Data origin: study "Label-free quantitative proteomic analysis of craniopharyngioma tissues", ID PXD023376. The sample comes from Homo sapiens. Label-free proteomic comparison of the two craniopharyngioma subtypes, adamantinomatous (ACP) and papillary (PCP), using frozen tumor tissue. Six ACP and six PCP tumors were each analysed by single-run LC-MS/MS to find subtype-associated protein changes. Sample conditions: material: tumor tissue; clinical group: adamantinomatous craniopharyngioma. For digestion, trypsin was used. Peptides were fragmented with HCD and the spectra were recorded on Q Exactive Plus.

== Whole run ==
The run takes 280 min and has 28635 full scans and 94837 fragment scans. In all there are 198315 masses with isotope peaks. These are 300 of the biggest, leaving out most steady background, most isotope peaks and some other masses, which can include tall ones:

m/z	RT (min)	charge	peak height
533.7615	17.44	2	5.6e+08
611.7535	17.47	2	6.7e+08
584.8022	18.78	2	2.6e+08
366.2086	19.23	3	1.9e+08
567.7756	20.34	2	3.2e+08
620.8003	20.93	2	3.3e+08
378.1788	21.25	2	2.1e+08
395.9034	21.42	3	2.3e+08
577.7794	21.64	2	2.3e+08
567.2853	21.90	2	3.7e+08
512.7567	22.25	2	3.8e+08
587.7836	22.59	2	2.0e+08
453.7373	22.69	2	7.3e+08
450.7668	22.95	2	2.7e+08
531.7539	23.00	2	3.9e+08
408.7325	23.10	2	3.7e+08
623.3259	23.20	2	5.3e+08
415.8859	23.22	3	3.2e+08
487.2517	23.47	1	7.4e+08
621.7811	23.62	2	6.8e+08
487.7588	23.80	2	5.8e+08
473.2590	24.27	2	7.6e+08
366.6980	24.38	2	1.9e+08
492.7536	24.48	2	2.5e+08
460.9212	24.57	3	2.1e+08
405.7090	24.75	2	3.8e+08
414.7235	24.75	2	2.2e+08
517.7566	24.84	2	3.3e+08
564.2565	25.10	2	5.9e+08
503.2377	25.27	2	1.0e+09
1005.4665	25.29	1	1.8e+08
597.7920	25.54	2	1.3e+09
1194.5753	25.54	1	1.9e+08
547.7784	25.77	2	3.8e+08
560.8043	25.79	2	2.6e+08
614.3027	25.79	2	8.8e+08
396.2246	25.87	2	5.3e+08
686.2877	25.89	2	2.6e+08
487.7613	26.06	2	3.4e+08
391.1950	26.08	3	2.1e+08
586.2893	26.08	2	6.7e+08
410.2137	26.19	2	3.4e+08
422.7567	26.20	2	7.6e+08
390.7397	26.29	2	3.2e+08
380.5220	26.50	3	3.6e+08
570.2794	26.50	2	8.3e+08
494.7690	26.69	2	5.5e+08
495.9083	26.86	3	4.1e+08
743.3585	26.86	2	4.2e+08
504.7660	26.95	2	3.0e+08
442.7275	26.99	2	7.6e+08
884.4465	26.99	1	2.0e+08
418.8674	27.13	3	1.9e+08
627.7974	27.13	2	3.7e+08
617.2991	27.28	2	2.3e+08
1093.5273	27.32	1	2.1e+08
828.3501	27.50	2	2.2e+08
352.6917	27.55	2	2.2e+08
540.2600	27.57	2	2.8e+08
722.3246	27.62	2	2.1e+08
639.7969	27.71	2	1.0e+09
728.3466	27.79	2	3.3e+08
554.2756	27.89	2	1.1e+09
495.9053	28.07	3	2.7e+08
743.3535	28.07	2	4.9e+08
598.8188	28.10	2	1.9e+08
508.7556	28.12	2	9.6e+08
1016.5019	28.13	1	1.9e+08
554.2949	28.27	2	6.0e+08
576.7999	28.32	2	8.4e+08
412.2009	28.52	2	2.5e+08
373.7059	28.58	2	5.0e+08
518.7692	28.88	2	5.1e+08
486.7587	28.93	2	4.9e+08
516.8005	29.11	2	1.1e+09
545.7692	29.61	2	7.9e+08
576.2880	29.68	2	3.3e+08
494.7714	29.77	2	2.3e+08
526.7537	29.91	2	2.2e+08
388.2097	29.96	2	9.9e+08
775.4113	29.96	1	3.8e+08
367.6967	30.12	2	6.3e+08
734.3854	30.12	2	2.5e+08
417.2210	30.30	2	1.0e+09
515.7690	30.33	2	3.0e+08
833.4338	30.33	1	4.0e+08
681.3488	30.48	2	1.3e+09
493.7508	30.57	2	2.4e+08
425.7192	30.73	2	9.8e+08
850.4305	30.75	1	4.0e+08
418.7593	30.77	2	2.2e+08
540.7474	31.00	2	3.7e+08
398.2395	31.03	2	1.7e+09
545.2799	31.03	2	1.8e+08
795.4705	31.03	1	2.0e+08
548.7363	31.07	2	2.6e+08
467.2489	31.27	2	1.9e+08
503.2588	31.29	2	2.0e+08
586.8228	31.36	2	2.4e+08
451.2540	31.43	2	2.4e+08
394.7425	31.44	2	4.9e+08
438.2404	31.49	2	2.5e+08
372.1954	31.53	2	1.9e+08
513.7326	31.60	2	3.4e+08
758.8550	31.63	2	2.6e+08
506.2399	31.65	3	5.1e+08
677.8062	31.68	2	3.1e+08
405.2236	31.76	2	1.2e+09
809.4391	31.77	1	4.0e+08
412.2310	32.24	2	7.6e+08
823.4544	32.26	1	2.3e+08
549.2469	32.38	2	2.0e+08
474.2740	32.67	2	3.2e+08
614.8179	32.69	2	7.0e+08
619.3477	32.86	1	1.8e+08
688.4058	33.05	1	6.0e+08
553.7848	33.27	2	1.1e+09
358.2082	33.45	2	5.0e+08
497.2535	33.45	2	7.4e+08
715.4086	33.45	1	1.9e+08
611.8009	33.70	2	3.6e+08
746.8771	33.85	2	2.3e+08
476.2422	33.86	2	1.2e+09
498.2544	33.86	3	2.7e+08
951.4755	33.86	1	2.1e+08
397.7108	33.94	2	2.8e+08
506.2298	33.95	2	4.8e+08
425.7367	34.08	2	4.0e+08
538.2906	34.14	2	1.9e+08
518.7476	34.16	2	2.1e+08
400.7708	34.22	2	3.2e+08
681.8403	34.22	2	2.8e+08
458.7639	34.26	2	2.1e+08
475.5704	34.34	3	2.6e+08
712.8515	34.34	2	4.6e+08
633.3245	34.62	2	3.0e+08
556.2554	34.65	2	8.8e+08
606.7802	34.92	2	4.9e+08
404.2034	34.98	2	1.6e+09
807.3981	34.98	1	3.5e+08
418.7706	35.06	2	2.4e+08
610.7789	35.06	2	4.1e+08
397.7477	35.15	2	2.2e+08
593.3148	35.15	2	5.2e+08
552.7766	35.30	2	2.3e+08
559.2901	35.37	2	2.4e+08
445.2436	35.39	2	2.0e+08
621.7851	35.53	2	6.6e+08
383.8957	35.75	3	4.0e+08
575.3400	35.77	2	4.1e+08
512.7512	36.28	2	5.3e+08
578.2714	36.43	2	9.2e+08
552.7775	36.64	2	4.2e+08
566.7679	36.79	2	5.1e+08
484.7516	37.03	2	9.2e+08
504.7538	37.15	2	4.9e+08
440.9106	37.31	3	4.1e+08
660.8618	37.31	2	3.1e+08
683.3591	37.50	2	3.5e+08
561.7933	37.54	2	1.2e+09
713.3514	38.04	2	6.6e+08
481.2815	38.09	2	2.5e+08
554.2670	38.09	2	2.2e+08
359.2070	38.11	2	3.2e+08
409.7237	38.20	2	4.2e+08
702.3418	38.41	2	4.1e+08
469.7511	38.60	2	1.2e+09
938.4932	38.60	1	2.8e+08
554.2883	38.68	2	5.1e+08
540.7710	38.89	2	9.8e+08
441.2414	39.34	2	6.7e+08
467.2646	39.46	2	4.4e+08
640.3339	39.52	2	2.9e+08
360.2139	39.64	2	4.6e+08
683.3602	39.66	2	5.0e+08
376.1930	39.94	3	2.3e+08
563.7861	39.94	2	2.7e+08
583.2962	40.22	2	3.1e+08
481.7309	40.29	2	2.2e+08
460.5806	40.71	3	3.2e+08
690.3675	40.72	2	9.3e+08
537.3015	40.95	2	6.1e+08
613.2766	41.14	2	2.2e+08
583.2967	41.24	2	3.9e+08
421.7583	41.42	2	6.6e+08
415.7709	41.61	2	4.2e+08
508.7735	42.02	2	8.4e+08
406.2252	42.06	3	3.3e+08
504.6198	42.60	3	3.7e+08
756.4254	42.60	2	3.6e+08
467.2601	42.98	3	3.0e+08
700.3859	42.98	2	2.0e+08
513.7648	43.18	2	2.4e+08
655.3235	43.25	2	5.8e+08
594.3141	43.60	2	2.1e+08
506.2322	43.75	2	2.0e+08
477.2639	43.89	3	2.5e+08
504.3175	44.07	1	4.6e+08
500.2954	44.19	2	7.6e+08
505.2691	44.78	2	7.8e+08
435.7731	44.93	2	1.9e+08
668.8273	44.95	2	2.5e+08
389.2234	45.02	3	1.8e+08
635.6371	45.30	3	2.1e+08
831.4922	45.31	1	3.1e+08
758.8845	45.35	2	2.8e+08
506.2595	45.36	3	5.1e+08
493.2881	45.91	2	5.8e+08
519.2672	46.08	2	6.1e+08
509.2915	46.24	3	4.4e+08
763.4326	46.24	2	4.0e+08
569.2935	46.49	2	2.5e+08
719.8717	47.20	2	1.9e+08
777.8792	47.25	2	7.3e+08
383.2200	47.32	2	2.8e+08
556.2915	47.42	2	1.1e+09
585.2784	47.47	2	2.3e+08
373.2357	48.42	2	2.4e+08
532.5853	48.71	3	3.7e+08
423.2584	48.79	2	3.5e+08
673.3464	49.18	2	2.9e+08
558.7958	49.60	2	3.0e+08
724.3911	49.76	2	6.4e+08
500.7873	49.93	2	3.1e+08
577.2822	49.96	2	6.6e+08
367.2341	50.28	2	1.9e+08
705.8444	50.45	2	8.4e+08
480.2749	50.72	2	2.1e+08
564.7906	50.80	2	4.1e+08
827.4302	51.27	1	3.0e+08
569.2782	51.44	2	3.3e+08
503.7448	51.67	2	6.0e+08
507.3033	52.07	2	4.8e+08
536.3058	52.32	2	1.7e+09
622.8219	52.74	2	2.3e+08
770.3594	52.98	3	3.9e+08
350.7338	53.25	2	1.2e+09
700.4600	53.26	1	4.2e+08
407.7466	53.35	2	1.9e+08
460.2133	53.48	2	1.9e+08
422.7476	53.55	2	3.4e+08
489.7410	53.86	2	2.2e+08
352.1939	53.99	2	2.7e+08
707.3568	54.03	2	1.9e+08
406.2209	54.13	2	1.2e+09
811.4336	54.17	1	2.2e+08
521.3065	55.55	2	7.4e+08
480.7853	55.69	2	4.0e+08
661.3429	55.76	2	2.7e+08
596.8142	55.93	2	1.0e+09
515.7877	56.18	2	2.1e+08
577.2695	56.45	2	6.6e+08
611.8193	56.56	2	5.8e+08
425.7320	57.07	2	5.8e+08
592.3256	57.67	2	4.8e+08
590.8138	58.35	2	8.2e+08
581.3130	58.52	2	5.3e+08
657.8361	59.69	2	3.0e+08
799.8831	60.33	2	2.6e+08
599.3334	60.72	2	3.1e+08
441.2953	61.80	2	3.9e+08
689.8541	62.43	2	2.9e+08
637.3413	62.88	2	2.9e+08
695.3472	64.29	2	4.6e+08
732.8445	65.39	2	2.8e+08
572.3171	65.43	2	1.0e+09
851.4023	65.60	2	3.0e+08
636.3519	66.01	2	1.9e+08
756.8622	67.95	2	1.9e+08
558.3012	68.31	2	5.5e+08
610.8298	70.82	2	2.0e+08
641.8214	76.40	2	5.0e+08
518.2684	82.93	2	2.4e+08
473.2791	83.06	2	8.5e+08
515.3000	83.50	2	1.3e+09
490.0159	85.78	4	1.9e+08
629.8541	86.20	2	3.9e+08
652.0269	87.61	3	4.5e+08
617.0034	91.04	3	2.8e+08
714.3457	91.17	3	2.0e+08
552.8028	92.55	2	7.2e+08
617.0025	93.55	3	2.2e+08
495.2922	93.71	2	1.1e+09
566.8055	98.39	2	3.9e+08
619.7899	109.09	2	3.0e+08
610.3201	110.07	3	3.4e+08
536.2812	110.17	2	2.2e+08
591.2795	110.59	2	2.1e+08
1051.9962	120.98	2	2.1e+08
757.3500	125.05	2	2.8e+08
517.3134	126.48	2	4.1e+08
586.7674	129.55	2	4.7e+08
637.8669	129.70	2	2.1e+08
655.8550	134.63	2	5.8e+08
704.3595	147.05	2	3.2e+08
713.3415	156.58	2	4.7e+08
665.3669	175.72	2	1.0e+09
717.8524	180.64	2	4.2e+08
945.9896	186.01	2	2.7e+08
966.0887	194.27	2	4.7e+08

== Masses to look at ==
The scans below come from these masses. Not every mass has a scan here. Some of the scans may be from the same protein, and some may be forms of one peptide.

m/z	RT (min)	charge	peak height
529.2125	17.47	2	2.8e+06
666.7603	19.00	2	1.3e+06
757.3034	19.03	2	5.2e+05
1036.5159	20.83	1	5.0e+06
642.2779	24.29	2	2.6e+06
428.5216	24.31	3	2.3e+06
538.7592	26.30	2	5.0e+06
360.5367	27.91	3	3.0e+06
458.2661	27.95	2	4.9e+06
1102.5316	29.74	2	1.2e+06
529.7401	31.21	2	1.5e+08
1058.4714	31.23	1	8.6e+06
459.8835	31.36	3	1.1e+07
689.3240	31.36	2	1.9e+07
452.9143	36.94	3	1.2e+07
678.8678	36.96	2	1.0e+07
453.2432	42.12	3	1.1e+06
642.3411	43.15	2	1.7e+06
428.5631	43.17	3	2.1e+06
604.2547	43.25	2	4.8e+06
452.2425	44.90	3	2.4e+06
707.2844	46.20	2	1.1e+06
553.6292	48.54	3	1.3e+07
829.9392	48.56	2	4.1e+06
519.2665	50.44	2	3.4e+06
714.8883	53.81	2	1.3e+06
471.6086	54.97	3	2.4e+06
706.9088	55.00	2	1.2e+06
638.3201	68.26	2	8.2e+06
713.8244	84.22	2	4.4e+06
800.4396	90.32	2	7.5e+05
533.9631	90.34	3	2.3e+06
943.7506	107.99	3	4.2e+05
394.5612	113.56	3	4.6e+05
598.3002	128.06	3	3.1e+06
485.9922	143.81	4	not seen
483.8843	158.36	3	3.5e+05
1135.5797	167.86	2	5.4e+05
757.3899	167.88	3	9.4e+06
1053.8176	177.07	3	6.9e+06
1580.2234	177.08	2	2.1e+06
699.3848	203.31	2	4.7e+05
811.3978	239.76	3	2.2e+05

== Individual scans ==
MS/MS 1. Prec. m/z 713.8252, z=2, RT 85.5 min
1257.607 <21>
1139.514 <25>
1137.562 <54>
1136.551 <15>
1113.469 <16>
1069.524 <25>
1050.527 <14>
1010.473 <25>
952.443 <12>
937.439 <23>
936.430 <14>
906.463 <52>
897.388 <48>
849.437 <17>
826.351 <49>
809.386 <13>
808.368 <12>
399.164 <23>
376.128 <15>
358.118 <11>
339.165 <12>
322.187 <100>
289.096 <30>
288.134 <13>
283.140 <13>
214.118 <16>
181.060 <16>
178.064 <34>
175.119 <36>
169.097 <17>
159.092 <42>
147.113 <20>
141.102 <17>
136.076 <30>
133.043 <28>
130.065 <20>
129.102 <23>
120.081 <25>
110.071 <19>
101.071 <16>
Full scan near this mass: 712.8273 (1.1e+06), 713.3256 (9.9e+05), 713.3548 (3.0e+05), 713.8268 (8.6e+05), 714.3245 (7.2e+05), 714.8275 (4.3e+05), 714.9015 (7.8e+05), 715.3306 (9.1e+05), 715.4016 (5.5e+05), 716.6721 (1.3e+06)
Call: WTELAGC[Carbamidomethyl]TADFR (99%)
Peak assignments: 322.19 y2 | 826.35 y7 | 897.39 y8 | 159.09 immonium W | 175.12 y1 | 289.10 internal-AGC[Carbamidomethyl] | 133.04 immonium C(cam) | 1139.51 y10 | 120.08 immonium F | 1010.47 y9 | 399.16 b3-H2O | 288.13 b2

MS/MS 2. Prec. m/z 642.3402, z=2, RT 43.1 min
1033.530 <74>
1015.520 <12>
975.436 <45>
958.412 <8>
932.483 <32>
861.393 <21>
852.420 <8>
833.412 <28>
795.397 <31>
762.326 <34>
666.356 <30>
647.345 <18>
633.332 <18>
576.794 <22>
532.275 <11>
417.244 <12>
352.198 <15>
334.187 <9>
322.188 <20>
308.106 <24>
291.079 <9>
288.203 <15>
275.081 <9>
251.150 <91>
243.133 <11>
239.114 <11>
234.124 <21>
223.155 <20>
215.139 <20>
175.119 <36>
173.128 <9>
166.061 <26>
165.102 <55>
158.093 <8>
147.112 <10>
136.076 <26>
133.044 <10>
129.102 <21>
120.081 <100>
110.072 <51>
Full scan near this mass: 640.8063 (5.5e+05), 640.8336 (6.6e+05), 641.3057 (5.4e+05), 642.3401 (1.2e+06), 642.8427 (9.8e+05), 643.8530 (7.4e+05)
Call: LHTVGEPVEFR (99%)
Peak assignments: 120.08 immonium F | 251.15 b2 | 1033.53 y9 | 110.07 immonium H | 175.12 y1 | 932.48 y8 | 833.41 y7 | 576.79 y10-H2O²⁺ | 223.16 a2 | 322.19 y2 | 647.35 y5 | 633.33 p-H2O²⁺ | 352.20 b3 | 1015.52 y9-H2O | 239.11 internal-HT | 334.19 b3-H2O | 158.09 y1-NH3
Probably mixed in: FC[Carbamidomethyl]NVDDDELR, charge 2, m/z 641.77; its peaks: 288.20 y2 | 308.11 b2 | 417.24 y3 | 532.28 y4 | 762.33 y6 | 861.39 y7 | 975.44 y8

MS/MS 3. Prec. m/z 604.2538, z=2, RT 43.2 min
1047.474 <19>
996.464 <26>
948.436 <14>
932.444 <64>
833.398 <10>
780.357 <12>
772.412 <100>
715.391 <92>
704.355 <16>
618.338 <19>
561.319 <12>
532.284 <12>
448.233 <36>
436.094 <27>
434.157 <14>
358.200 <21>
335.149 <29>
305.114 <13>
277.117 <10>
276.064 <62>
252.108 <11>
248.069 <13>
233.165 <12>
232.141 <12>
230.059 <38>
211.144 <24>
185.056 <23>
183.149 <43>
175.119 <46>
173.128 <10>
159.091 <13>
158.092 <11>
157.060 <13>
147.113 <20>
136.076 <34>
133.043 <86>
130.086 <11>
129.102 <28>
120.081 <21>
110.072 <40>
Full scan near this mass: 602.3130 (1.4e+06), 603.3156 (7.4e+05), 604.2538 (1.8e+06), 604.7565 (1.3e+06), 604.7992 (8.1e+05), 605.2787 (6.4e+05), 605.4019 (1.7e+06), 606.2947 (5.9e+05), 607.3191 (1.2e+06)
Call: C[Carbamidomethyl]DC[Carbamidomethyl]GPGLLC[Carbamidomethyl]R (99%)
Peak assignments: 772.41 y7 | 715.39 y6 | 133.04 a1 | 932.44 y8 | 276.06 b2 | 175.12 y1 | 448.23 y3 | 335.15 y2 | 436.09 b3 | 358.20 y6²⁺ | 618.34 y5 | 1047.47 y9 | 248.07 a2 | 561.32 y4 | 158.09 y1-NH3

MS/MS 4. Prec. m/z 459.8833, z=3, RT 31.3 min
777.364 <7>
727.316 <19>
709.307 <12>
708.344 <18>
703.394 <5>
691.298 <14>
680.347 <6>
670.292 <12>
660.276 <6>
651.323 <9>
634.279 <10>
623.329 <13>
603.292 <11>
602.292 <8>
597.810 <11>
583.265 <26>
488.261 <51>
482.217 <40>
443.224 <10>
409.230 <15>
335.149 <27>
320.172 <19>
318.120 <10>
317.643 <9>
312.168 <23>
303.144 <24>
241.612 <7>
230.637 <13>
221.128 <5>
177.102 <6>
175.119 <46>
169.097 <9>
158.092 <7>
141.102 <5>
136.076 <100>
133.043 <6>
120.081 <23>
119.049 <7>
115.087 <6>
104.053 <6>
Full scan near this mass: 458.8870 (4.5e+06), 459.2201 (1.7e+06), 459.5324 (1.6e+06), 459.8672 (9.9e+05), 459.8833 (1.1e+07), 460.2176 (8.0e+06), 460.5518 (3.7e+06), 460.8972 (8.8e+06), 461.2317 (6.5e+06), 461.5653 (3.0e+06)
Call: YRPAYGSTFC[Carbamidomethyl]R (99%)
Peak assignments: 136.08 immonium Y | 488.26 b4 | 175.12 y1 | 482.22 y3 | 335.15 y2 | 583.27 y4 | 303.14 b2-NH3 | 120.08 immonium F | 727.32 y6 | 320.17 b2 | 708.34 b6 | 623.33 a5 | 709.31 y6-H2O | 670.29 y5 | 318.12 y2-NH3 | 651.32 b5 | 169.10 internal-PA | 777.36 b7-H2O | 158.09 y1-NH3 | 241.61 y3²⁺ | 680.35 a6 | 133.04 immonium C(cam) | 141.10 internal-PA-CO

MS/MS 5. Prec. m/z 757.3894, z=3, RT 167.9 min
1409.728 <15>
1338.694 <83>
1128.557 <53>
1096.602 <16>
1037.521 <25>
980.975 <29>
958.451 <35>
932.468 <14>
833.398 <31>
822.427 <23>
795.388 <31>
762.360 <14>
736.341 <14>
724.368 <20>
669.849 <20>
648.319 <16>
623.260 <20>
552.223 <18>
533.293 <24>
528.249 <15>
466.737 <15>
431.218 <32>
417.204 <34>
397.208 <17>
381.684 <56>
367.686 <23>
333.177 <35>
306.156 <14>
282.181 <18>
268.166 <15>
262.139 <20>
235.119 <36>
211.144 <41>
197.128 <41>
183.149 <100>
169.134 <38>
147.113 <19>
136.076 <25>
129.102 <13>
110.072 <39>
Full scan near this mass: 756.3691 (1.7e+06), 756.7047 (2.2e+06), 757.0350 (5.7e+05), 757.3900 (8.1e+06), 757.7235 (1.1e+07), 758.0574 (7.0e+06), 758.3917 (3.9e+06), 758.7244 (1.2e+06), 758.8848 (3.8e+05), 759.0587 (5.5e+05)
Call: VPLADMPHAPIGLYFDTVADK (99%)
Peak assignments: 183.15 internal-PL-CO | 1338.69 y12 | 1128.56 y10 | 197.13 b2 | 211.14 internal-PL | 110.07 immonium H | 169.13 a2 | 235.12 internal-PH | 333.18 y3 | 958.45 y8 | 431.22 b8²⁺ | 795.39 y7 | 980.98 y18²⁺ | 1037.52 y19²⁺ | 136.08 immonium Y | 533.29 y5 | 822.43 y15²⁺ | 669.85 y12²⁺ | 724.37 b7 | 262.14 y2 | 147.11 y1 | 282.18 internal-PLA | 397.21 internal-PLAD | 648.32 y6 | 1409.73 y13 | 466.74 b9²⁺ | 528.25 internal-PLADM | 268.17 internal-PIG | 932.47 b9 | 306.16 internal-PHA | 129.10 y1-H2O

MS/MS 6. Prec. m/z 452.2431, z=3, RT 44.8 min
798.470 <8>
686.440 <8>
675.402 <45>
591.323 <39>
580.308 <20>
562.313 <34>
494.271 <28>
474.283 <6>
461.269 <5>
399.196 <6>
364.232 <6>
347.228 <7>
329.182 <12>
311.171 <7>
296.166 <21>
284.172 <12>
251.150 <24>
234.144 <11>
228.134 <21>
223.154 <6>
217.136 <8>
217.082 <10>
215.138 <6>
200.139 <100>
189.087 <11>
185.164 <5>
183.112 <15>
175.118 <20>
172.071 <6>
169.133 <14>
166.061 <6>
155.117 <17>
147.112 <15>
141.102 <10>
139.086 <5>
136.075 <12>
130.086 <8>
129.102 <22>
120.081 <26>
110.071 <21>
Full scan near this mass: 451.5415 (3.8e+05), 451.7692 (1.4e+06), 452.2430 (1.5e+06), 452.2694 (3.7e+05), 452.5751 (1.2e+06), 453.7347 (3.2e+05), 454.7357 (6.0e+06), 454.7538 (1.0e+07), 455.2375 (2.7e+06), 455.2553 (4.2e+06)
Call: LHLESPSPGVYR (99%)
Peak assignments: 591.32 y5 | 494.27 y4 | 251.15 b2 | 296.17 y5²⁺ | 110.07 immonium H | 175.12 y1 | 580.31 b5 | 136.08 immonium Y | 364.23 b3 | 223.15 a2

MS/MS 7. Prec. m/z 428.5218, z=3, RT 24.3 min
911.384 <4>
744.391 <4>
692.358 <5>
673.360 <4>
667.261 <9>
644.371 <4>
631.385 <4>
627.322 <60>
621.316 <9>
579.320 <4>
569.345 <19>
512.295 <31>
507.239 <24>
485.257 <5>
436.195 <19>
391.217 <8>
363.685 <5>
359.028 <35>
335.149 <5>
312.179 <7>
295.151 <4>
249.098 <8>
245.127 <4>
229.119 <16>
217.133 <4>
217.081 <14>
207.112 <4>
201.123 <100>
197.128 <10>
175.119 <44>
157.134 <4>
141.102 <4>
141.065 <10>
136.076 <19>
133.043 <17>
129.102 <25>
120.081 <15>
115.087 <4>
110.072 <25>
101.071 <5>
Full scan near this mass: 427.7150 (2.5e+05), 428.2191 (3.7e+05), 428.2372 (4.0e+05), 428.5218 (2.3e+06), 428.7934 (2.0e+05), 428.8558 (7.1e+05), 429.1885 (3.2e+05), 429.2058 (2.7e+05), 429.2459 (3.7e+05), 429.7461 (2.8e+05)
Call: DEKPFC[Carbamidomethyl]ATC[Carbamidomethyl]R (99%)
Peak assignments: 175.12 y1 | 507.24 y4 | 436.20 y3 | 133.04 immonium C(cam) | 120.08 immonium F | 217.08 a2 | 667.26 y5 | 335.15 y2 | 911.38 y7

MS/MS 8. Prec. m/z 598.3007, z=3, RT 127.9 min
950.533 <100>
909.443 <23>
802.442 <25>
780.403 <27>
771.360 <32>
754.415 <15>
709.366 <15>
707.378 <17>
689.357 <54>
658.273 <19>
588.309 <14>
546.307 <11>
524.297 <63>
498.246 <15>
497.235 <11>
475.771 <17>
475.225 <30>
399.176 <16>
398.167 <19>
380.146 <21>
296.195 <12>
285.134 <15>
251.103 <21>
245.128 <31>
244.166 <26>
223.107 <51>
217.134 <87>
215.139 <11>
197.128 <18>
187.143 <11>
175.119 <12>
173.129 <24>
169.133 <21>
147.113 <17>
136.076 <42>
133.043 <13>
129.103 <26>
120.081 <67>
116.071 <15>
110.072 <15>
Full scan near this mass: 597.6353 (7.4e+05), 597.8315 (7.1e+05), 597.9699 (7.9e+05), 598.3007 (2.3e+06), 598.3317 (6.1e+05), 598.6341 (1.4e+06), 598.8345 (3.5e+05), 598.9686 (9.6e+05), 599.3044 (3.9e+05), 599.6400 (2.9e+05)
Call: FHNVC[Carbamidomethyl]LLEAYNWVK (99%)
Peak assignments: 120.08 immonium F | 136.08 immonium Y | 771.36 b6 | 780.40 y6 | 129.10 y1-H2O | 909.44 y7 | 658.27 b5 | 147.11 y1 | 399.18 b3 | 285.13 b2 | 498.25 b4 | 110.07 immonium H | 709.37 y5 | 133.04 immonium C(cam) | 546.31 y4

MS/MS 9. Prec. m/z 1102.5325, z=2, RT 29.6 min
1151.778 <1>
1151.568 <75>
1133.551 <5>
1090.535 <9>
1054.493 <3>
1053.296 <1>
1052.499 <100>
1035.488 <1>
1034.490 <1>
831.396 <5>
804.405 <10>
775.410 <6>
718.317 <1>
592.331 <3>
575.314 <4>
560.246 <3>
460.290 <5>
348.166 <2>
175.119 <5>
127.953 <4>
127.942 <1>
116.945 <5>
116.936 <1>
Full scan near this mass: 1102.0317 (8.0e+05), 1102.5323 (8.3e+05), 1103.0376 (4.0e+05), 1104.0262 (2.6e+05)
Call: not identified

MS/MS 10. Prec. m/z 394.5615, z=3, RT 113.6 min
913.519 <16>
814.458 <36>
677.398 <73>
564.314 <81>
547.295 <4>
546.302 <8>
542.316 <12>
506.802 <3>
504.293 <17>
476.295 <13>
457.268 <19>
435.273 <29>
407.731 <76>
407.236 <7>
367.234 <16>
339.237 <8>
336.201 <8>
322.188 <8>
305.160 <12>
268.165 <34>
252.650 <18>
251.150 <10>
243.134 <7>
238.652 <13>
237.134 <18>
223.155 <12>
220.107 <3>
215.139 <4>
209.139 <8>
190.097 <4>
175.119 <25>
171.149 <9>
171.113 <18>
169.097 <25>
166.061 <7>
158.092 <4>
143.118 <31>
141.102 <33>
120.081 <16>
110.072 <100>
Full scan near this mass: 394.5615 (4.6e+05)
Call: VHIGPKMEIR with an M+2 precursor (35%); else IRNYLSIFR (15%)
The evidence is split between these peptides.
Peak assignments (top candidate): 110.07 immonium H | 268.17 internal-IGP | 175.12 y1 | 237.13 b2 | 252.65 b5²⁺ | 504.29 b5 | 476.30 a5 | 209.14 a2 | 407.24 b4 | 158.09 y1-NH3

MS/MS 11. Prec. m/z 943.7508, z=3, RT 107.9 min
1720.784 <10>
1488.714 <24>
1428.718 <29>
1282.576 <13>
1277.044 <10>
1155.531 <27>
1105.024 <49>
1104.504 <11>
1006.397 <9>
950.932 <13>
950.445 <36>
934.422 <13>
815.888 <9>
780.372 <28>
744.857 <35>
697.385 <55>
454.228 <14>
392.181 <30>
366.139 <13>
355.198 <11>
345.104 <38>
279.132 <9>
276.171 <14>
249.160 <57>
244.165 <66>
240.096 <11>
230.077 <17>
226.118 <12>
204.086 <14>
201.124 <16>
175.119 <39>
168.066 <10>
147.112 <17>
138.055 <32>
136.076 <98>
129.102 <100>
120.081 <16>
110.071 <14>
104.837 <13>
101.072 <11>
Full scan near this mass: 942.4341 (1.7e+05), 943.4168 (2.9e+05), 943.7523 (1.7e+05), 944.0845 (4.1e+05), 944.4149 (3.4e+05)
Call: EVFEN[Deamidated]DPETDYFYPRYLDC[Carbamidomethyl]INK with an M+1 precursor (30%)
Peak assignments: 129.10 y1-H2O | 136.08 immonium Y | 744.86 y11²⁺ | 392.18 internal-YLD | 1488.71 y11 | 147.11 y1 | 201.12 a2 | 120.08 immonium F | 454.23 y7-H2O²⁺ | 934.42 y14²⁺

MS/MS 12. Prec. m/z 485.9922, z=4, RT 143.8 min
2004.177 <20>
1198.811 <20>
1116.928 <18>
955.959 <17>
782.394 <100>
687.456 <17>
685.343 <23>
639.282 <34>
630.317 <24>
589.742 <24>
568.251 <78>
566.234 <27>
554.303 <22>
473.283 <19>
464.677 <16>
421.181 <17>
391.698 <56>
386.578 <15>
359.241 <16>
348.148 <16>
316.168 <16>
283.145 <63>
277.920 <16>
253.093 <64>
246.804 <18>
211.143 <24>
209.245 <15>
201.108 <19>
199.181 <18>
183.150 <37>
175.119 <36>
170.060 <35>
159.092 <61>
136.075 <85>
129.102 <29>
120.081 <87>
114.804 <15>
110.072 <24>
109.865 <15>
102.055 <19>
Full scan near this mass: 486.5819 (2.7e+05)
Call: DHPAFAPLYFPMELHR (99%)
Peak assignments: 782.39 y6 | 120.08 immonium F | 136.08 immonium Y | 568.25 b5 | 253.09 b2 | 391.70 y6²⁺ | 183.15 internal-PL-CO | 175.12 y1 | 639.28 b6 | 110.07 immonium H | 211.14 internal-PL | 685.34 y5 | 554.30 y4 | 102.06 immonium E | 421.18 b4 | 316.17 internal-PAF

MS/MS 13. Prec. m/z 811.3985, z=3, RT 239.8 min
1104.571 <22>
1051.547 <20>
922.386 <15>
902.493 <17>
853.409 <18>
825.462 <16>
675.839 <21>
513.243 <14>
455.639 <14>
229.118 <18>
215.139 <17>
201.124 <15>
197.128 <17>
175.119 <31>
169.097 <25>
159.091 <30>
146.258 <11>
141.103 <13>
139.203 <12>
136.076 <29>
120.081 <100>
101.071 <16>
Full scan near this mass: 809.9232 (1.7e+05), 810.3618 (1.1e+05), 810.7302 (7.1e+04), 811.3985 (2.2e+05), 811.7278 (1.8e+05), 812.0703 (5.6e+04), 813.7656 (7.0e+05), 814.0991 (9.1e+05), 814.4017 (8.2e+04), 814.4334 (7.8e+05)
Call: unidentified

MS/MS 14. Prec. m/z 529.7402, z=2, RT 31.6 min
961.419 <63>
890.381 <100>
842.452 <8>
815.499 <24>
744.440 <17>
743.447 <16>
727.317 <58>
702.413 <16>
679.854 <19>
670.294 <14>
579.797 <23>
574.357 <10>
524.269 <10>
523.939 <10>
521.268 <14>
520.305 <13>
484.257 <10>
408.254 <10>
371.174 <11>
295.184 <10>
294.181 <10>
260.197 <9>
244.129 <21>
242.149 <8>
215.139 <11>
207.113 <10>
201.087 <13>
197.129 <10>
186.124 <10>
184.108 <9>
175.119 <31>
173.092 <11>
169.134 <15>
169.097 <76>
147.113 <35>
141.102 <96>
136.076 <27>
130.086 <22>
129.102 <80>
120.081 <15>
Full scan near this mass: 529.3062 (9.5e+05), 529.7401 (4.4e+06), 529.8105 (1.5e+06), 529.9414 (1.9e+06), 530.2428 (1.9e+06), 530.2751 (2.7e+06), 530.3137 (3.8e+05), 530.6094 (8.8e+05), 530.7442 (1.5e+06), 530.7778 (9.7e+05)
Relative to scan 4, the neutral mass is about 319.16 Da lighter. Shared peaks include that scan's y1, y5 and y6. Shifted by that mass: that scan's b4 to 169.10 (b2 here).
Call: PAYGSTFC[Carbamidomethyl]R (99%)
Peak assignments: 890.38 y7 | 141.10 a2 | 169.10 b2 | 961.42 y8 | 727.32 y6 | 175.12 y1 | 136.08 immonium Y | 120.08 immonium F | 670.29 y5 | 371.17 b4-H2O

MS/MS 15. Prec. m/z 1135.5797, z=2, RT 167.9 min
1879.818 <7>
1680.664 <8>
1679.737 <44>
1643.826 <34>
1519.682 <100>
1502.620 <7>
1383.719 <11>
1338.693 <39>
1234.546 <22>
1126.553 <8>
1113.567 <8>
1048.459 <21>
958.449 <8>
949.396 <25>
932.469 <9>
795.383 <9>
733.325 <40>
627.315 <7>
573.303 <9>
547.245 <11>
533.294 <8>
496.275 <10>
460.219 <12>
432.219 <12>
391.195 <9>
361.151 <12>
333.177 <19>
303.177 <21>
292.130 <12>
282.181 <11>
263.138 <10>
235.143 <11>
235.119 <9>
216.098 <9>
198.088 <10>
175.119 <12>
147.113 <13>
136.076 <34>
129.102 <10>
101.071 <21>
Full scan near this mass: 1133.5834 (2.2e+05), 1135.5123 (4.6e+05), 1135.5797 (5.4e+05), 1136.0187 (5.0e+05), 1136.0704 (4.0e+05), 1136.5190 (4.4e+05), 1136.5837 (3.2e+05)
The same neutral mass as scan 5, at another charge and at about the same time. Recurring here: that scan's b9, y1, y3, y5, y7, y8 and y12.
Call: VPLADMPHAPIGLYFDTVADK (90%)
Peak assignments: 1338.69 y12 | 136.08 immonium Y | 1643.83 y15 | 333.18 y3 | 147.11 y1 | 282.18 internal-PLA | 129.10 y1-H2O | 496.28 b5 | 932.47 b9 | 795.38 y7 | 958.45 y8 | 533.29 y5 | 627.32 b6

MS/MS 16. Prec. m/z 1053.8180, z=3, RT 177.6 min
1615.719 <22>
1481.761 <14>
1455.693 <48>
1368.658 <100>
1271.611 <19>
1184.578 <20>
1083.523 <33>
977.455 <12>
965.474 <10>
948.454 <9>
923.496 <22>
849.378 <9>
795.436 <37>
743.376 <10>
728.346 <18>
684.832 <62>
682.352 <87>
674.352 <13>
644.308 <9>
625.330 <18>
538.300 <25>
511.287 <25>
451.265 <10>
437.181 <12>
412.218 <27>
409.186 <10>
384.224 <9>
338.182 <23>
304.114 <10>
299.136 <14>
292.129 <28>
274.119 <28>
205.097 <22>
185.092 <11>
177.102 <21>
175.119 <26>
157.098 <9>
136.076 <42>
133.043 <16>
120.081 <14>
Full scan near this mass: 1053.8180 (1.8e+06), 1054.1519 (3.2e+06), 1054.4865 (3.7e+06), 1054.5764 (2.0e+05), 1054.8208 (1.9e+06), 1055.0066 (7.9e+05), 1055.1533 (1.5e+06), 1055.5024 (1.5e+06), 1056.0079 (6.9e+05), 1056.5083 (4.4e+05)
Call: GFSYPSNLVYSTDLC[Carbamidomethyl]SPSTC[Carbamidomethyl]QLGSSLYR (99%)
Peak assignments: 1368.66 y12 | 682.35 y6 | 684.83 y12²⁺ | 1455.69 y13 | 136.08 immonium Y | 795.44 y7 | 1083.52 y9 | 274.12 b3-H2O | 292.13 b3 | 412.22 internal-PSNL | 175.12 y1 | 511.29 internal-PSNLV | 538.30 y4 | 338.18 y2 | 923.50 y8 | 205.10 b2 | 1615.72 y14 | 177.10 a2 | 1184.58 y10 | 1271.61 y11 | 625.33 y5 | 728.35 y13²⁺ | 133.04 immonium C(cam) | 120.08 immonium F | 299.14 internal-PSN | 674.35 internal-PSNLVY | 437.18 b4-H2O | 185.09 internal-PS | 965.47 b9 | 451.27 y3 | 304.11 internal-STD | 849.38 b8-NH3 | 157.10 internal-PS-CO | 948.45 b9-NH3

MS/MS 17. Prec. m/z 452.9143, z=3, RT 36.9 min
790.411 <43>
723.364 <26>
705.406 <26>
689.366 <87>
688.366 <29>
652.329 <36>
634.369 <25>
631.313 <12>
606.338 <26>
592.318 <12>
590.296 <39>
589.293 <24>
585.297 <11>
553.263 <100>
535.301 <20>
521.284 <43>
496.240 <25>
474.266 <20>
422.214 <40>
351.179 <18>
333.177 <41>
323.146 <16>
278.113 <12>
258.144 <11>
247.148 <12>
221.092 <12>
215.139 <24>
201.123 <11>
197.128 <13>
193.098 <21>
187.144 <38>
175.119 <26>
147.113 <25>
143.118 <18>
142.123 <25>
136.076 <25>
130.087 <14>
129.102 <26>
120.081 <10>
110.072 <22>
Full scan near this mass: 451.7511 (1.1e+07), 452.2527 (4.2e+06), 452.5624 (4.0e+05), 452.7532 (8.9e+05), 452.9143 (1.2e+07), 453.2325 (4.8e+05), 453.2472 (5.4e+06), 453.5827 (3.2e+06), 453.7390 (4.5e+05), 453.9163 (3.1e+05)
Call: VNHAVLAVGYGEK (99%)
Peak assignments: 553.26 y5 | 521.28 b5 | 333.18 y3 | 422.21 b4 | 652.33 y6 | 705.41 b7 | 129.10 y1-H2O | 723.36 y7 | 136.08 immonium Y | 496.24 y4 | 147.11 y1 | 634.37 b6 | 110.07 immonium H | 193.10 internal-GY-CO | 351.18 b3 | 323.15 internal-NHA | 130.09 y1-NH3 | 278.11 internal-GYG | 221.09 internal-GY | 258.14 y2-H2O

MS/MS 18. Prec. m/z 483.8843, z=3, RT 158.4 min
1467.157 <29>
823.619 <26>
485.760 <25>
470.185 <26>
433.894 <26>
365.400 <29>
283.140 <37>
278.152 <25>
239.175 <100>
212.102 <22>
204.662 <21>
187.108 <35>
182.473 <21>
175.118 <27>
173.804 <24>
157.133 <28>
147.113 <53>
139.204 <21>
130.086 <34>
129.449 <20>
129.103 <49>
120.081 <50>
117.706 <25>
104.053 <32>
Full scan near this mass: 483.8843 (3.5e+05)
Call: unidentified

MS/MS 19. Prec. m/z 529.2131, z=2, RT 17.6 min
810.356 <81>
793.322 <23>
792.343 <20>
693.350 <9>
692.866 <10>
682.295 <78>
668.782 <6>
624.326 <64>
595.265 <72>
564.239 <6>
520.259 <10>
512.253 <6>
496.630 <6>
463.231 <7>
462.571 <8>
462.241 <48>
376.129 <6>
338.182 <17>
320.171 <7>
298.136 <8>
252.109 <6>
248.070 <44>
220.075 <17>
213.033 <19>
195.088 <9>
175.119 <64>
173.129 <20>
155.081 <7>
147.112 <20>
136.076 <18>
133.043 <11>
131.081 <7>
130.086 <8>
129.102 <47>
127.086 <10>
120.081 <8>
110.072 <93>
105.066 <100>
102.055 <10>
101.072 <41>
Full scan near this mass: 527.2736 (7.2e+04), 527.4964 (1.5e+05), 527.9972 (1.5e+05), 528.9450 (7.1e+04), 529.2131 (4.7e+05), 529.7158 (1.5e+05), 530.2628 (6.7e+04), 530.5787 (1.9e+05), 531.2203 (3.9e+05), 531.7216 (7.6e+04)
Call: SC[Carbamidomethyl]QSPC[Carbamidomethyl]YR (99%)
Peak assignments: 810.36 y6 | 682.30 y5 | 595.27 y4 | 175.12 y1 | 248.07 b2 | 101.07 immonium Q | 793.32 y6-NH3 | 792.34 y6-H2O | 136.08 immonium Y | 220.08 a2 | 338.18 y2 | 133.04 immonium C(cam) | 298.14 y4²⁺ | 320.17 y2-H2O | 376.13 b3

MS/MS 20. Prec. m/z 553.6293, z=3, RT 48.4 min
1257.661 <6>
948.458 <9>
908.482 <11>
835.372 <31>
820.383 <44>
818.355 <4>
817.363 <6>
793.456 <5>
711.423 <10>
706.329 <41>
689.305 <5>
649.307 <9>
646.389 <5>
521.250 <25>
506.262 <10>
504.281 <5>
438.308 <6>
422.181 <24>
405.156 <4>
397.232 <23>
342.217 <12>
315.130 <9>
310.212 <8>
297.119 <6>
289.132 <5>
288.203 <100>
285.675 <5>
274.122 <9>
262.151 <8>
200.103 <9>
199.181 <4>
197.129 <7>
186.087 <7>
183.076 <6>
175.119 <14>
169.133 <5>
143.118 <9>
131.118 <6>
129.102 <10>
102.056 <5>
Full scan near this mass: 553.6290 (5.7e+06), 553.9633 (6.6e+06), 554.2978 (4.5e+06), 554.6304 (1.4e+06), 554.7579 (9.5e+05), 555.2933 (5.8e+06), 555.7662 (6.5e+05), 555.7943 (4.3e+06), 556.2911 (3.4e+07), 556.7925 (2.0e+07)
Call: IC[Carbamidomethyl]KPVLLEGQVC[Carbamidomethyl]SR (99%)
Peak assignments: 706.33 y6 | 835.37 y7 | 521.25 y4 | 422.18 y3 | 175.12 y1 | 711.42 b6 | 948.46 y8 | 274.12 b2 | 649.31 y5 | 315.13 internal-EGQ | 310.21 internal-PVL | 262.15 y2 | 297.12 internal-EGQ-H2O | 1257.66 y11 | 817.36 y7-H2O | 438.31 internal-KPVL | 689.31 y6-NH3 | 102.06 immonium E | 405.16 y3-NH3

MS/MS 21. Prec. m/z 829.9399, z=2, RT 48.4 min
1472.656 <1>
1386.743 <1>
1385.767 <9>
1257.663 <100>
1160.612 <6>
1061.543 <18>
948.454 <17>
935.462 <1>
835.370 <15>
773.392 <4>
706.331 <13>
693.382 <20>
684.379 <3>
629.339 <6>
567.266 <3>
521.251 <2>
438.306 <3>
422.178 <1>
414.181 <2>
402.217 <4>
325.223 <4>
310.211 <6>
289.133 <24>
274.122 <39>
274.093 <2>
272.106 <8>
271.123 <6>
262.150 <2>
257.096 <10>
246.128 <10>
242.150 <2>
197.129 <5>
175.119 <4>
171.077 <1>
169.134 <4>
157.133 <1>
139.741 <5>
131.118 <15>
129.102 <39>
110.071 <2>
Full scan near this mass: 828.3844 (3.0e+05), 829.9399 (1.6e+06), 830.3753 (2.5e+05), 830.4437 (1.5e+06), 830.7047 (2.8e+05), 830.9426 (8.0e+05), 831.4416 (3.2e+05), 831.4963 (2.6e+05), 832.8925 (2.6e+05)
The same neutral mass as scan 20, at another charge and at about the same time. Recurring here: scan 20's y1, y2, y3, y4, y6, y7, y8 and y11.
Call: IC[Carbamidomethyl]KPVLLEGQVC[Carbamidomethyl]SR (99%)
Peak assignments: 1257.66 y11 | 274.12 b2 | 289.13 internal-C[Carbamidomethyl]K | 693.38 y12²⁺ | 1061.54 y9 | 948.45 y8 | 835.37 y7 | 706.33 y6 | 246.13 a2 | 1385.77 y12 | 1160.61 y10 | 629.34 y11²⁺ | 310.21 internal-PVL | 197.13 internal-PV | 175.12 y1 | 773.39 y13²⁺ | 402.22 b3 | 325.22 internal-KPV | 169.13 internal-PV-CO | 684.38 y12-H2O²⁺ | 438.31 internal-KPVL | 521.25 y4 | 262.15 y2 | 422.18 y3

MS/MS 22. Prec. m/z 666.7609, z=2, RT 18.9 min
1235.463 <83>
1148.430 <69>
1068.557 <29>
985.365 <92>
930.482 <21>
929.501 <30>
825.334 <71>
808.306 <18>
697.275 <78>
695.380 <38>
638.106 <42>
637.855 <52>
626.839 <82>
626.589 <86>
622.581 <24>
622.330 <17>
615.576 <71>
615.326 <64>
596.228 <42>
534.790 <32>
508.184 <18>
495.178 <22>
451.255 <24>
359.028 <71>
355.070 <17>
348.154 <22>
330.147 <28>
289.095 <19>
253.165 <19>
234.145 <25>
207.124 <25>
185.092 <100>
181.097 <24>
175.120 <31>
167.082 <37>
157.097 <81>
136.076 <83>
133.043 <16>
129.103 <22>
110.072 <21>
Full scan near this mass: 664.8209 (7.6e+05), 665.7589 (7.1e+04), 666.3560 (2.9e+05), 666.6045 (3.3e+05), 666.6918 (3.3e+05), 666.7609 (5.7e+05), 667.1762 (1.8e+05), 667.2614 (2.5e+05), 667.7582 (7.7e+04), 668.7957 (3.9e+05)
Call: PSYC[Carbamidomethyl]QTTC[Carbamidomethyl]C[Carbamidomethyl]R (99%)
Peak assignments: 185.09 b2 | 985.37 y7 | 136.08 immonium Y | 1235.46 y9 | 157.10 a2 | 697.28 y5 | 825.33 y6 | 1148.43 y8 | 596.23 y4 | 167.08 b2-H2O | 175.12 y1 | 330.15 b3-H2O | 495.18 y3 | 348.15 b3 | 289.10 internal-C[Carbamidomethyl]Q | 508.18 b4 | 808.31 y6-NH3 | 133.04 immonium C(cam)

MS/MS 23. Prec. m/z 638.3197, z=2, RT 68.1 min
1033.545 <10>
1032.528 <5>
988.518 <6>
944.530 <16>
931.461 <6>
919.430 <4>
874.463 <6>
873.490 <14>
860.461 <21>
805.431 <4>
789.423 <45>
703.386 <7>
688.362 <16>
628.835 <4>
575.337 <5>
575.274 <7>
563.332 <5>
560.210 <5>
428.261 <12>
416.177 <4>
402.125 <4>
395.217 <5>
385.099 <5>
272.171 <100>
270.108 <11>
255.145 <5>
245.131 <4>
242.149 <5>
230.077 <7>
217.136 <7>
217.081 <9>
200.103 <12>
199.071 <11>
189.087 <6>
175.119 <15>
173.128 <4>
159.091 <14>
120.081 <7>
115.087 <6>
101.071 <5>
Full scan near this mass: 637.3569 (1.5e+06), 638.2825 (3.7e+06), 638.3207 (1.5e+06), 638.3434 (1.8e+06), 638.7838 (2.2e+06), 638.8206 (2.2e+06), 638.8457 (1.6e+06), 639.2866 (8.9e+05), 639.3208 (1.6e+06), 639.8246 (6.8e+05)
Call: DTAQAPEIFQR (99%)
Peak assignments: 789.42 y6 | 860.46 y7 | 175.12 y1 | 270.11 b3-H2O | 199.07 b2-H2O | 217.08 b2 | 120.08 immonium F | 189.09 a2 | 988.52 y8 | 395.22 y6²⁺ | 101.07 immonium Q | 563.33 y4 | 416.18 b4
Probably mixed in: DNDGWLTSDPR, charge 2, m/z 638.28; its peaks: 230.08 b2 | 272.17 y2 | 402.13 b4 | 575.27 y5 | 688.36 y6 | 931.46 y8

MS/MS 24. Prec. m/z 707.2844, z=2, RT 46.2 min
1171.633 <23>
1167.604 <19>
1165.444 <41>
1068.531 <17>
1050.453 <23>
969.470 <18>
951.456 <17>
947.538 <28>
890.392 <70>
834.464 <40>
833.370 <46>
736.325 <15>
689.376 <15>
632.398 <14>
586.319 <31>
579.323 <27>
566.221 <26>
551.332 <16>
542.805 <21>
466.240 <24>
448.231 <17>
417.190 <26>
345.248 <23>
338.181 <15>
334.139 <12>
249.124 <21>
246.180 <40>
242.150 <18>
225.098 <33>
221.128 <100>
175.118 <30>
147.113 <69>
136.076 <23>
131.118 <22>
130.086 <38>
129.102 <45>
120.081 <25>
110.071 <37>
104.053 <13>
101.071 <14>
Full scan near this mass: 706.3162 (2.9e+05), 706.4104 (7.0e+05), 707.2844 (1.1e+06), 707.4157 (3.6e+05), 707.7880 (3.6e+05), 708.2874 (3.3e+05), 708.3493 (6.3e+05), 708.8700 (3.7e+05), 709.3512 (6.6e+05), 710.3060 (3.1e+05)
Call: TFDC[Carbamidomethyl]GPGLC[Carbamidomethyl]C[Carbamidomethyl]AR (90%)
Peak assignments: 221.13 a2 | 890.39 y8 | 833.37 y7 | 1165.44 y10 | 175.12 y1 | 566.22 y4 | 417.19 y7²⁺ | 120.08 immonium F | 249.12 b2 | 736.33 y6

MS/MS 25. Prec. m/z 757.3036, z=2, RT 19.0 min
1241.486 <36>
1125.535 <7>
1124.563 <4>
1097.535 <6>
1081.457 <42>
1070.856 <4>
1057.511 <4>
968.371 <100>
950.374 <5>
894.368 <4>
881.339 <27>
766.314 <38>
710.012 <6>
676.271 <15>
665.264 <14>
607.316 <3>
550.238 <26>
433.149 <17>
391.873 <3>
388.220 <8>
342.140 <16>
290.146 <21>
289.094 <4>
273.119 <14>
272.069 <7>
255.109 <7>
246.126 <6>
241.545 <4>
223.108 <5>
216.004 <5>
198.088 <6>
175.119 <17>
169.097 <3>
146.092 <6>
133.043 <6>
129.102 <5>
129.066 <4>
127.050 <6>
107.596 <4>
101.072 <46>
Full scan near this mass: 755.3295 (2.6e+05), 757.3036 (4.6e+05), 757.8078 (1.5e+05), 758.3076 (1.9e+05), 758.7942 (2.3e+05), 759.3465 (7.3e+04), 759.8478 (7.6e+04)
Call: GSQC[Carbamidomethyl]LSDTDC[Carbamidomethyl]NTR (99%)
Peak assignments: 968.37 y8 | 101.07 immonium Q | 1081.46 y9 | 766.31 y6 | 1241.49 y10 | 881.34 y7 | 550.24 y4 | 433.15 b4 | 175.12 y1 | 676.27 y11-H2O²⁺ | 273.12 b3 | 665.26 y5 | 255.11 b3-H2O | 127.05 b2-H2O | 133.04 immonium C(cam) | 289.09 internal-QC[Carbamidomethyl]

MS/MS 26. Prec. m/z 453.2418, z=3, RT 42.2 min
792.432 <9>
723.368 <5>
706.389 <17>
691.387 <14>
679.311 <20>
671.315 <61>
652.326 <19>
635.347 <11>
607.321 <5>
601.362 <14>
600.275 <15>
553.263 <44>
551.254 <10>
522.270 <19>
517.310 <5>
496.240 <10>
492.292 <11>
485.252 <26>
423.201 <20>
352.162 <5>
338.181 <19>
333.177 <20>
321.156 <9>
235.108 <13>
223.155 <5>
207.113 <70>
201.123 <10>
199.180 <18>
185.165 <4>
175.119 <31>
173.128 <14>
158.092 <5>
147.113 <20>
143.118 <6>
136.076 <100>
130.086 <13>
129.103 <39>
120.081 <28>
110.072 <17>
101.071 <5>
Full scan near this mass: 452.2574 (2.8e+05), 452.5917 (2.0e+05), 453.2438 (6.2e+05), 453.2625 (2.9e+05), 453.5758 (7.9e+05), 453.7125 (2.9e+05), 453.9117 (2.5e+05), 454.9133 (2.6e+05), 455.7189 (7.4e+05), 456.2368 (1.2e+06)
Compared with scan 17, the neutral mass is about 0.98 Da heavier. Recurring here: that scan's y1, y3, y4, y5, y6 and y7. Moved by the same mass: scan 17's b3 to 352.16, b4 to 423.20, b5 to 522.27, b6 to 635.35, b7 to 706.39.
Call: VN[Deamidated]HAVLAVGYGEK (95%)
Peak assignments: 136.08 immonium Y | 553.26 y5 | 129.10 y1-H2O | 333.18 y3 | 423.20 b4 | 147.11 y1 | 522.27 b5 | 652.33 y6 | 110.07 immonium H | 706.39 b7 | 130.09 y1-NH3 | 635.35 b6 | 496.24 y4 | 723.37 y7 | 352.16 b3

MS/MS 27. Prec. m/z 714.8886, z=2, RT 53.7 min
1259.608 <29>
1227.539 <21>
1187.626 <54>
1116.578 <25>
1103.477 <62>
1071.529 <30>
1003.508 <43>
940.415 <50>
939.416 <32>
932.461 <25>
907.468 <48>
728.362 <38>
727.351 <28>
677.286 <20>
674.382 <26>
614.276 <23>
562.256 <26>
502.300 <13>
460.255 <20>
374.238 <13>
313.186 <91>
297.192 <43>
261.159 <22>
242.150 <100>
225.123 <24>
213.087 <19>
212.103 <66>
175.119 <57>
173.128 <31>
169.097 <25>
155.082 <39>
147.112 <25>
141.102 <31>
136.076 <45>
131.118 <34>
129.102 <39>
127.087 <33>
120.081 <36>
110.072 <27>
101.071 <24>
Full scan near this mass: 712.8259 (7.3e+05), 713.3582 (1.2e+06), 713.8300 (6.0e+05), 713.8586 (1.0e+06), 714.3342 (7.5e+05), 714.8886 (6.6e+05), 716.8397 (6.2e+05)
Call: IQALAEETAQNLK (99%)
Peak assignments: 242.15 b2 | 313.19 b3 | 1187.63 y11 | 1003.51 y9 | 129.10 y1-H2O | 674.38 y6 | 147.11 y1 | 1116.58 y10 | 932.46 y8 | 225.12 b2-NH3 | 101.07 immonium Q | 374.24 y3 | 502.30 y4

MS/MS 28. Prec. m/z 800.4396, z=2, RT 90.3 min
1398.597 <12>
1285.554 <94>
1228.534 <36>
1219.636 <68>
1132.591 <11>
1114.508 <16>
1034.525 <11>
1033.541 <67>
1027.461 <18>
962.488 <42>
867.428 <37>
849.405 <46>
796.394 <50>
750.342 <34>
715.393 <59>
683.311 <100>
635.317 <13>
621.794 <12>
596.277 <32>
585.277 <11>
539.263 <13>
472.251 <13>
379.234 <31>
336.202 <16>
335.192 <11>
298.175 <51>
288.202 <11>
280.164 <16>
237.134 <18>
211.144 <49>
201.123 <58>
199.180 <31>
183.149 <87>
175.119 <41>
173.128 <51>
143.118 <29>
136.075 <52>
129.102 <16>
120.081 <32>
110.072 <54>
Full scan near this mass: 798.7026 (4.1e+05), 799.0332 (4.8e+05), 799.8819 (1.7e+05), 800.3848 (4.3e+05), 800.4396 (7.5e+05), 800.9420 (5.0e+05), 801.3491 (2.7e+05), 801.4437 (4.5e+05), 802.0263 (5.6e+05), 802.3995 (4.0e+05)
Call: AVPLSVALVDYHSTK (99%)
Peak assignments: 1219.64 y11 | 1033.54 y9 | 715.39 y13²⁺ | 110.07 immonium H | 136.08 immonium Y | 298.18 internal-PLS | 849.41 y7 | 962.49 y8 | 750.34 y6 | 143.12 a2 | 129.10 y1-H2O | 280.16 internal-PLS-H2O | 472.25 y4 | 635.32 y5 | 335.19 y3 | 1132.59 y10

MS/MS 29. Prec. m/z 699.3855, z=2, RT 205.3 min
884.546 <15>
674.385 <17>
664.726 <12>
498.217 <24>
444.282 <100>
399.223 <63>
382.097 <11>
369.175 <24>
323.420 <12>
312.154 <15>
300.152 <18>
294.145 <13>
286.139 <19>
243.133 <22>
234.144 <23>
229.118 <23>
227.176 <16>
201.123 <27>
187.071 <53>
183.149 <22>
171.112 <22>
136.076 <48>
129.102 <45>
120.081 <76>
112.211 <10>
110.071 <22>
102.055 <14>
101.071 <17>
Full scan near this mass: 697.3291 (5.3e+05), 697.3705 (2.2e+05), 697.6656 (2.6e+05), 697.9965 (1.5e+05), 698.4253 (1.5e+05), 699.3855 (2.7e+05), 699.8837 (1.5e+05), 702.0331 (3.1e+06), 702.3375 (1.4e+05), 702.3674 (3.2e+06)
Call: LGDLGLGRFFSSK with an M+1 precursor (55%)
Peak assignments: 120.08 immonium F | 399.22 b4 | 129.10 y1-H2O | 234.14 y2 | 171.11 b2 | 286.14 b3

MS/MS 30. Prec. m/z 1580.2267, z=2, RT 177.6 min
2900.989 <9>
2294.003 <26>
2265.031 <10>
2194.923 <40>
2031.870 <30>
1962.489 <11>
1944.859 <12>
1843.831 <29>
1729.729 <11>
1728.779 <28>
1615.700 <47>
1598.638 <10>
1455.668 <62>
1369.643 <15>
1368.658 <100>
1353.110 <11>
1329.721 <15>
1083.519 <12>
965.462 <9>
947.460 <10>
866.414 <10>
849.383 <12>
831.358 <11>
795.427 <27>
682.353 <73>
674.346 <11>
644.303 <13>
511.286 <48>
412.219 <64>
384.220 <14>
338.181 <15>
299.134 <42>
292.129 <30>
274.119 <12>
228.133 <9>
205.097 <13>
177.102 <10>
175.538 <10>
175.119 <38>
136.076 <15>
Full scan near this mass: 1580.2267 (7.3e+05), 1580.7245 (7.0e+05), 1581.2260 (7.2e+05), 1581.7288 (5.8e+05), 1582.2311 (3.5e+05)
Same neutral mass as scan 16, in a different charge state and at about the same time. Shared peaks include scan 16's y1, y2, y6, y7, y9, y12, y13 and y14.
Call: GFSYPSNLVYSTDLC[Carbamidomethyl]SPSTC[Carbamidomethyl]QLGSSLYR (99%)
Peak assignments: 1368.66 y12 | 682.35 y6 | 412.22 internal-PSNL | 1455.67 y13 | 511.29 internal-PSNLV | 1615.70 y14 | 299.13 internal-PSN | 2194.92 y19 | 175.12 y1 | 2031.87 y18 | 292.13 b3 | 1843.83 y16 | 1728.78 y15 | 795.43 y7 | 2294.00 y20 | 136.08 immonium Y | 338.18 y2 | 205.10 b2 | 849.38 b8-NH3 | 1083.52 y9 | 274.12 b3-H2O | 1944.86 y17 | 674.35 internal-PSNLVY | 1353.11 y24²⁺ | 866.41 b8 | 947.46 b9-H2O | 177.10 a2 | 228.13 internal-NL | 965.46 b9

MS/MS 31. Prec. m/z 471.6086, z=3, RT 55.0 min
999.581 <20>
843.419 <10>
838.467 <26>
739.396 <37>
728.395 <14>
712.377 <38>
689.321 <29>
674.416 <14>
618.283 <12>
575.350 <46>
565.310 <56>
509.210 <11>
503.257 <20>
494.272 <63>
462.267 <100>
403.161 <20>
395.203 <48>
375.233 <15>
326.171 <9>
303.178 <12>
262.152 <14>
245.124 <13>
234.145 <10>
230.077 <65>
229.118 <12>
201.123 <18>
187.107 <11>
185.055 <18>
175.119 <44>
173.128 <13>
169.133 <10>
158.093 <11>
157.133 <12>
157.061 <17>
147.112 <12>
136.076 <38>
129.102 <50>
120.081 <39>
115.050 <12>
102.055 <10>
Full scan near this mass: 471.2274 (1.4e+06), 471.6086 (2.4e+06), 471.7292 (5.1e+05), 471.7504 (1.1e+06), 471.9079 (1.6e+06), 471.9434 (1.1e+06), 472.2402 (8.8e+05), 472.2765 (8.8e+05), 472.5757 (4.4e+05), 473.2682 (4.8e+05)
Call: VGEKPVEVISLSR (99%)
Peak assignments: 462.27 y4 | 129.10 a2 | 575.35 y5 | 175.12 y1 | 739.40 b7 | 838.47 b8 | 999.58 y9 | 375.23 y3 | 262.15 y2 | 674.42 y6 | 245.12 y2-NH3 | 158.09 y1-NH3 | 102.06 immonium E | 326.17 internal-PVE

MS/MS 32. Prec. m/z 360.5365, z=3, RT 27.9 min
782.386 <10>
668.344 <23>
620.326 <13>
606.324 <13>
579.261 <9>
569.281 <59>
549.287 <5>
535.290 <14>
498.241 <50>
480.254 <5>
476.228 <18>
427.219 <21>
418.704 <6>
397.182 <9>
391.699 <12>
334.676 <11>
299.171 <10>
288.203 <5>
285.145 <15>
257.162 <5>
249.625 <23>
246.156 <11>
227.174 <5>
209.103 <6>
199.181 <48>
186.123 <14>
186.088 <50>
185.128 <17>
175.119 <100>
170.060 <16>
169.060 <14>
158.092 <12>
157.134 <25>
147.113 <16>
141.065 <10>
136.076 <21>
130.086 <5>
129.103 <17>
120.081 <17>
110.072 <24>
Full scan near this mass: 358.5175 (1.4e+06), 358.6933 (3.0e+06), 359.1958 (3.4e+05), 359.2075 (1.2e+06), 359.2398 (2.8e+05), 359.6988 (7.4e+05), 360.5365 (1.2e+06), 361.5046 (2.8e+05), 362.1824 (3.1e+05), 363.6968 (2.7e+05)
Call: NALLVQHER (98%)
Peak assignments: 175.12 y1 | 569.28 y4 | 186.09 b2 | 199.18 internal-LL-CO | 157.13 internal-AL-CO | 110.07 immonium H | 668.34 y5 | 185.13 internal-AL | 285.15 y4²⁺ | 169.06 b2-NH3 | 158.09 a2 | 334.68 y5²⁺ | 299.17 b3 | 227.17 internal-LL

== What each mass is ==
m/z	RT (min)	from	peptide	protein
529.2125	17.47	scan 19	SC[Carbamidomethyl]QSPC[Carbamidomethyl]YR	KRTAP13-2 (or a close relative)
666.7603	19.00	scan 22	PSYC[Carbamidomethyl]QTTC[Carbamidomethyl]C[Carbamidomethyl]R	KRTAP4-4 (or a close relative)
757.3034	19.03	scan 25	GSQC[Carbamidomethyl]LSDTDC[Carbamidomethyl]NTR	DKK4
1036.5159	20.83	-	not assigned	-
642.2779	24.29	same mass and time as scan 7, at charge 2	DEKPFC[Carbamidomethyl]ATC[Carbamidomethyl]R	DKK4
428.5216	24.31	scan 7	DEKPFC[Carbamidomethyl]ATC[Carbamidomethyl]R	DKK4
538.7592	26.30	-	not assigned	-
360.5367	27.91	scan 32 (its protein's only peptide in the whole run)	NALLVQHER	ZNF543 (rests on one peptide)
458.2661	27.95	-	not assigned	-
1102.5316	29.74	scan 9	not assigned	-
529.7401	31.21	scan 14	PAYGSTFC[Carbamidomethyl]R	KRTAP13-2 (or a close relative)
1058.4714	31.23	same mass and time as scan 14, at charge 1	PAYGSTFC[Carbamidomethyl]R	KRTAP13-2 (or a close relative)
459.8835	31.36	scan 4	YRPAYGSTFC[Carbamidomethyl]R	KRTAP13-2 (or a close relative)
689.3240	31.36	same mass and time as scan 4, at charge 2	YRPAYGSTFC[Carbamidomethyl]R	KRTAP13-2 (or a close relative)
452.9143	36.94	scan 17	VNHAVLAVGYGEK	CTSH
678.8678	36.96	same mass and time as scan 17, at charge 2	VNHAVLAVGYGEK	CTSH
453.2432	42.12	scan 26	VN[Deamidated]HAVLAVGYGEK	CTSH
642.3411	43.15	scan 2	LHTVGEPVEFR	IGSF3
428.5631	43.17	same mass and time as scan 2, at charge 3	LHTVGEPVEFR	IGSF3
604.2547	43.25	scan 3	C[Carbamidomethyl]DC[Carbamidomethyl]GPGLLC[Carbamidomethyl]R	DKK4
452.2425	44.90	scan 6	LHLESPSPGVYR	IGSF3
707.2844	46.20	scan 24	TFDC[Carbamidomethyl]GPGLC[Carbamidomethyl]C[Carbamidomethyl]AR	DKK4
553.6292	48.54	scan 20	IC[Carbamidomethyl]KPVLLEGQVC[Carbamidomethyl]SR	DKK4
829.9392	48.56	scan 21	IC[Carbamidomethyl]KPVLLEGQVC[Carbamidomethyl]SR	DKK4
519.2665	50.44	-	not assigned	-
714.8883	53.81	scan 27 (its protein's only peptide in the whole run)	IQALAEETAQNLK	EXOC8 (rests on one peptide)
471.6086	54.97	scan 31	VGEKPVEVISLSR	IGSF3
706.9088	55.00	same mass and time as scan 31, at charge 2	VGEKPVEVISLSR	IGSF3
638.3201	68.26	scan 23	DTAQAPEIFQR	DKK4
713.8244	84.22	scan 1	WTELAGC[Carbamidomethyl]TADFR	LMAN2
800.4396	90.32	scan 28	AVPLSVALVDYHSTK	GAS6
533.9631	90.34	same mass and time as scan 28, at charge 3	AVPLSVALVDYHSTK	GAS6
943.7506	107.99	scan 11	EVFEN[Deamidated]DPETDYFYPRYLDC[Carbamidomethyl]INK with an M+1 precursor (only a guess)	GAS6, if the peptide is right
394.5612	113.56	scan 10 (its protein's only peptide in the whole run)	VHIGPKMEIR with an M+2 precursor (only a guess)	TRIM23, if the peptide is right (rests on one peptide)
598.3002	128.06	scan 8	FHNVC[Carbamidomethyl]LLEAYNWVK	DUSP14
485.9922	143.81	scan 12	DHPAFAPLYFPMELHR	HMOX2
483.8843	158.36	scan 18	not assigned	-
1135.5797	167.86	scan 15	VPLADMPHAPIGLYFDTVADK	DUSP14
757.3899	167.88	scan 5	VPLADMPHAPIGLYFDTVADK	DUSP14
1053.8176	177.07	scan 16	GFSYPSNLVYSTDLC[Carbamidomethyl]SPSTC[Carbamidomethyl]QLGSSLYR	KRTAP13-2 (or a close relative)
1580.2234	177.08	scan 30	GFSYPSNLVYSTDLC[Carbamidomethyl]SPSTC[Carbamidomethyl]QLGSSLYR	KRTAP13-2 (or a close relative)
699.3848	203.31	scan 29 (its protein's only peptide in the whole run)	LGDLGLGRFFSSK with an M+1 precursor (uncertain)	NEK7, if the peptide is right (rests on one peptide)
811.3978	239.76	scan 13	not assigned	-

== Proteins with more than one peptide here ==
- Scans 2, 6 and 31: 3 peptides of Immunoglobulin superfamily member 3 (IGSF3, O75054). These scans cover residues 188-200, 291-301 and 891-902 of its 1194 residues.
- Scans 3, 7, 20, 21, 23, 24 and 25: 6 peptides of Dickkopf-related protein 4 (DKK4, Q9UBT3). These scans cover residues 38-50, 58-67, 148-159, 165-178 and 183-203 of its 224 residues.
- Scans 4, 14, 16, 19 and 30: 4 peptides of Keratin-associated protein 13-2 (KRTAP13-2, Q52LG2). These scans cover residues 27-54 and 156-172 of its 175 residues.
- Scans 5, 8 and 15: 2 peptides of Dual specificity protein phosphatase 14 (DUSP14, O95147). These scans cover residues 76-96 and 129-142 of its 198 residues.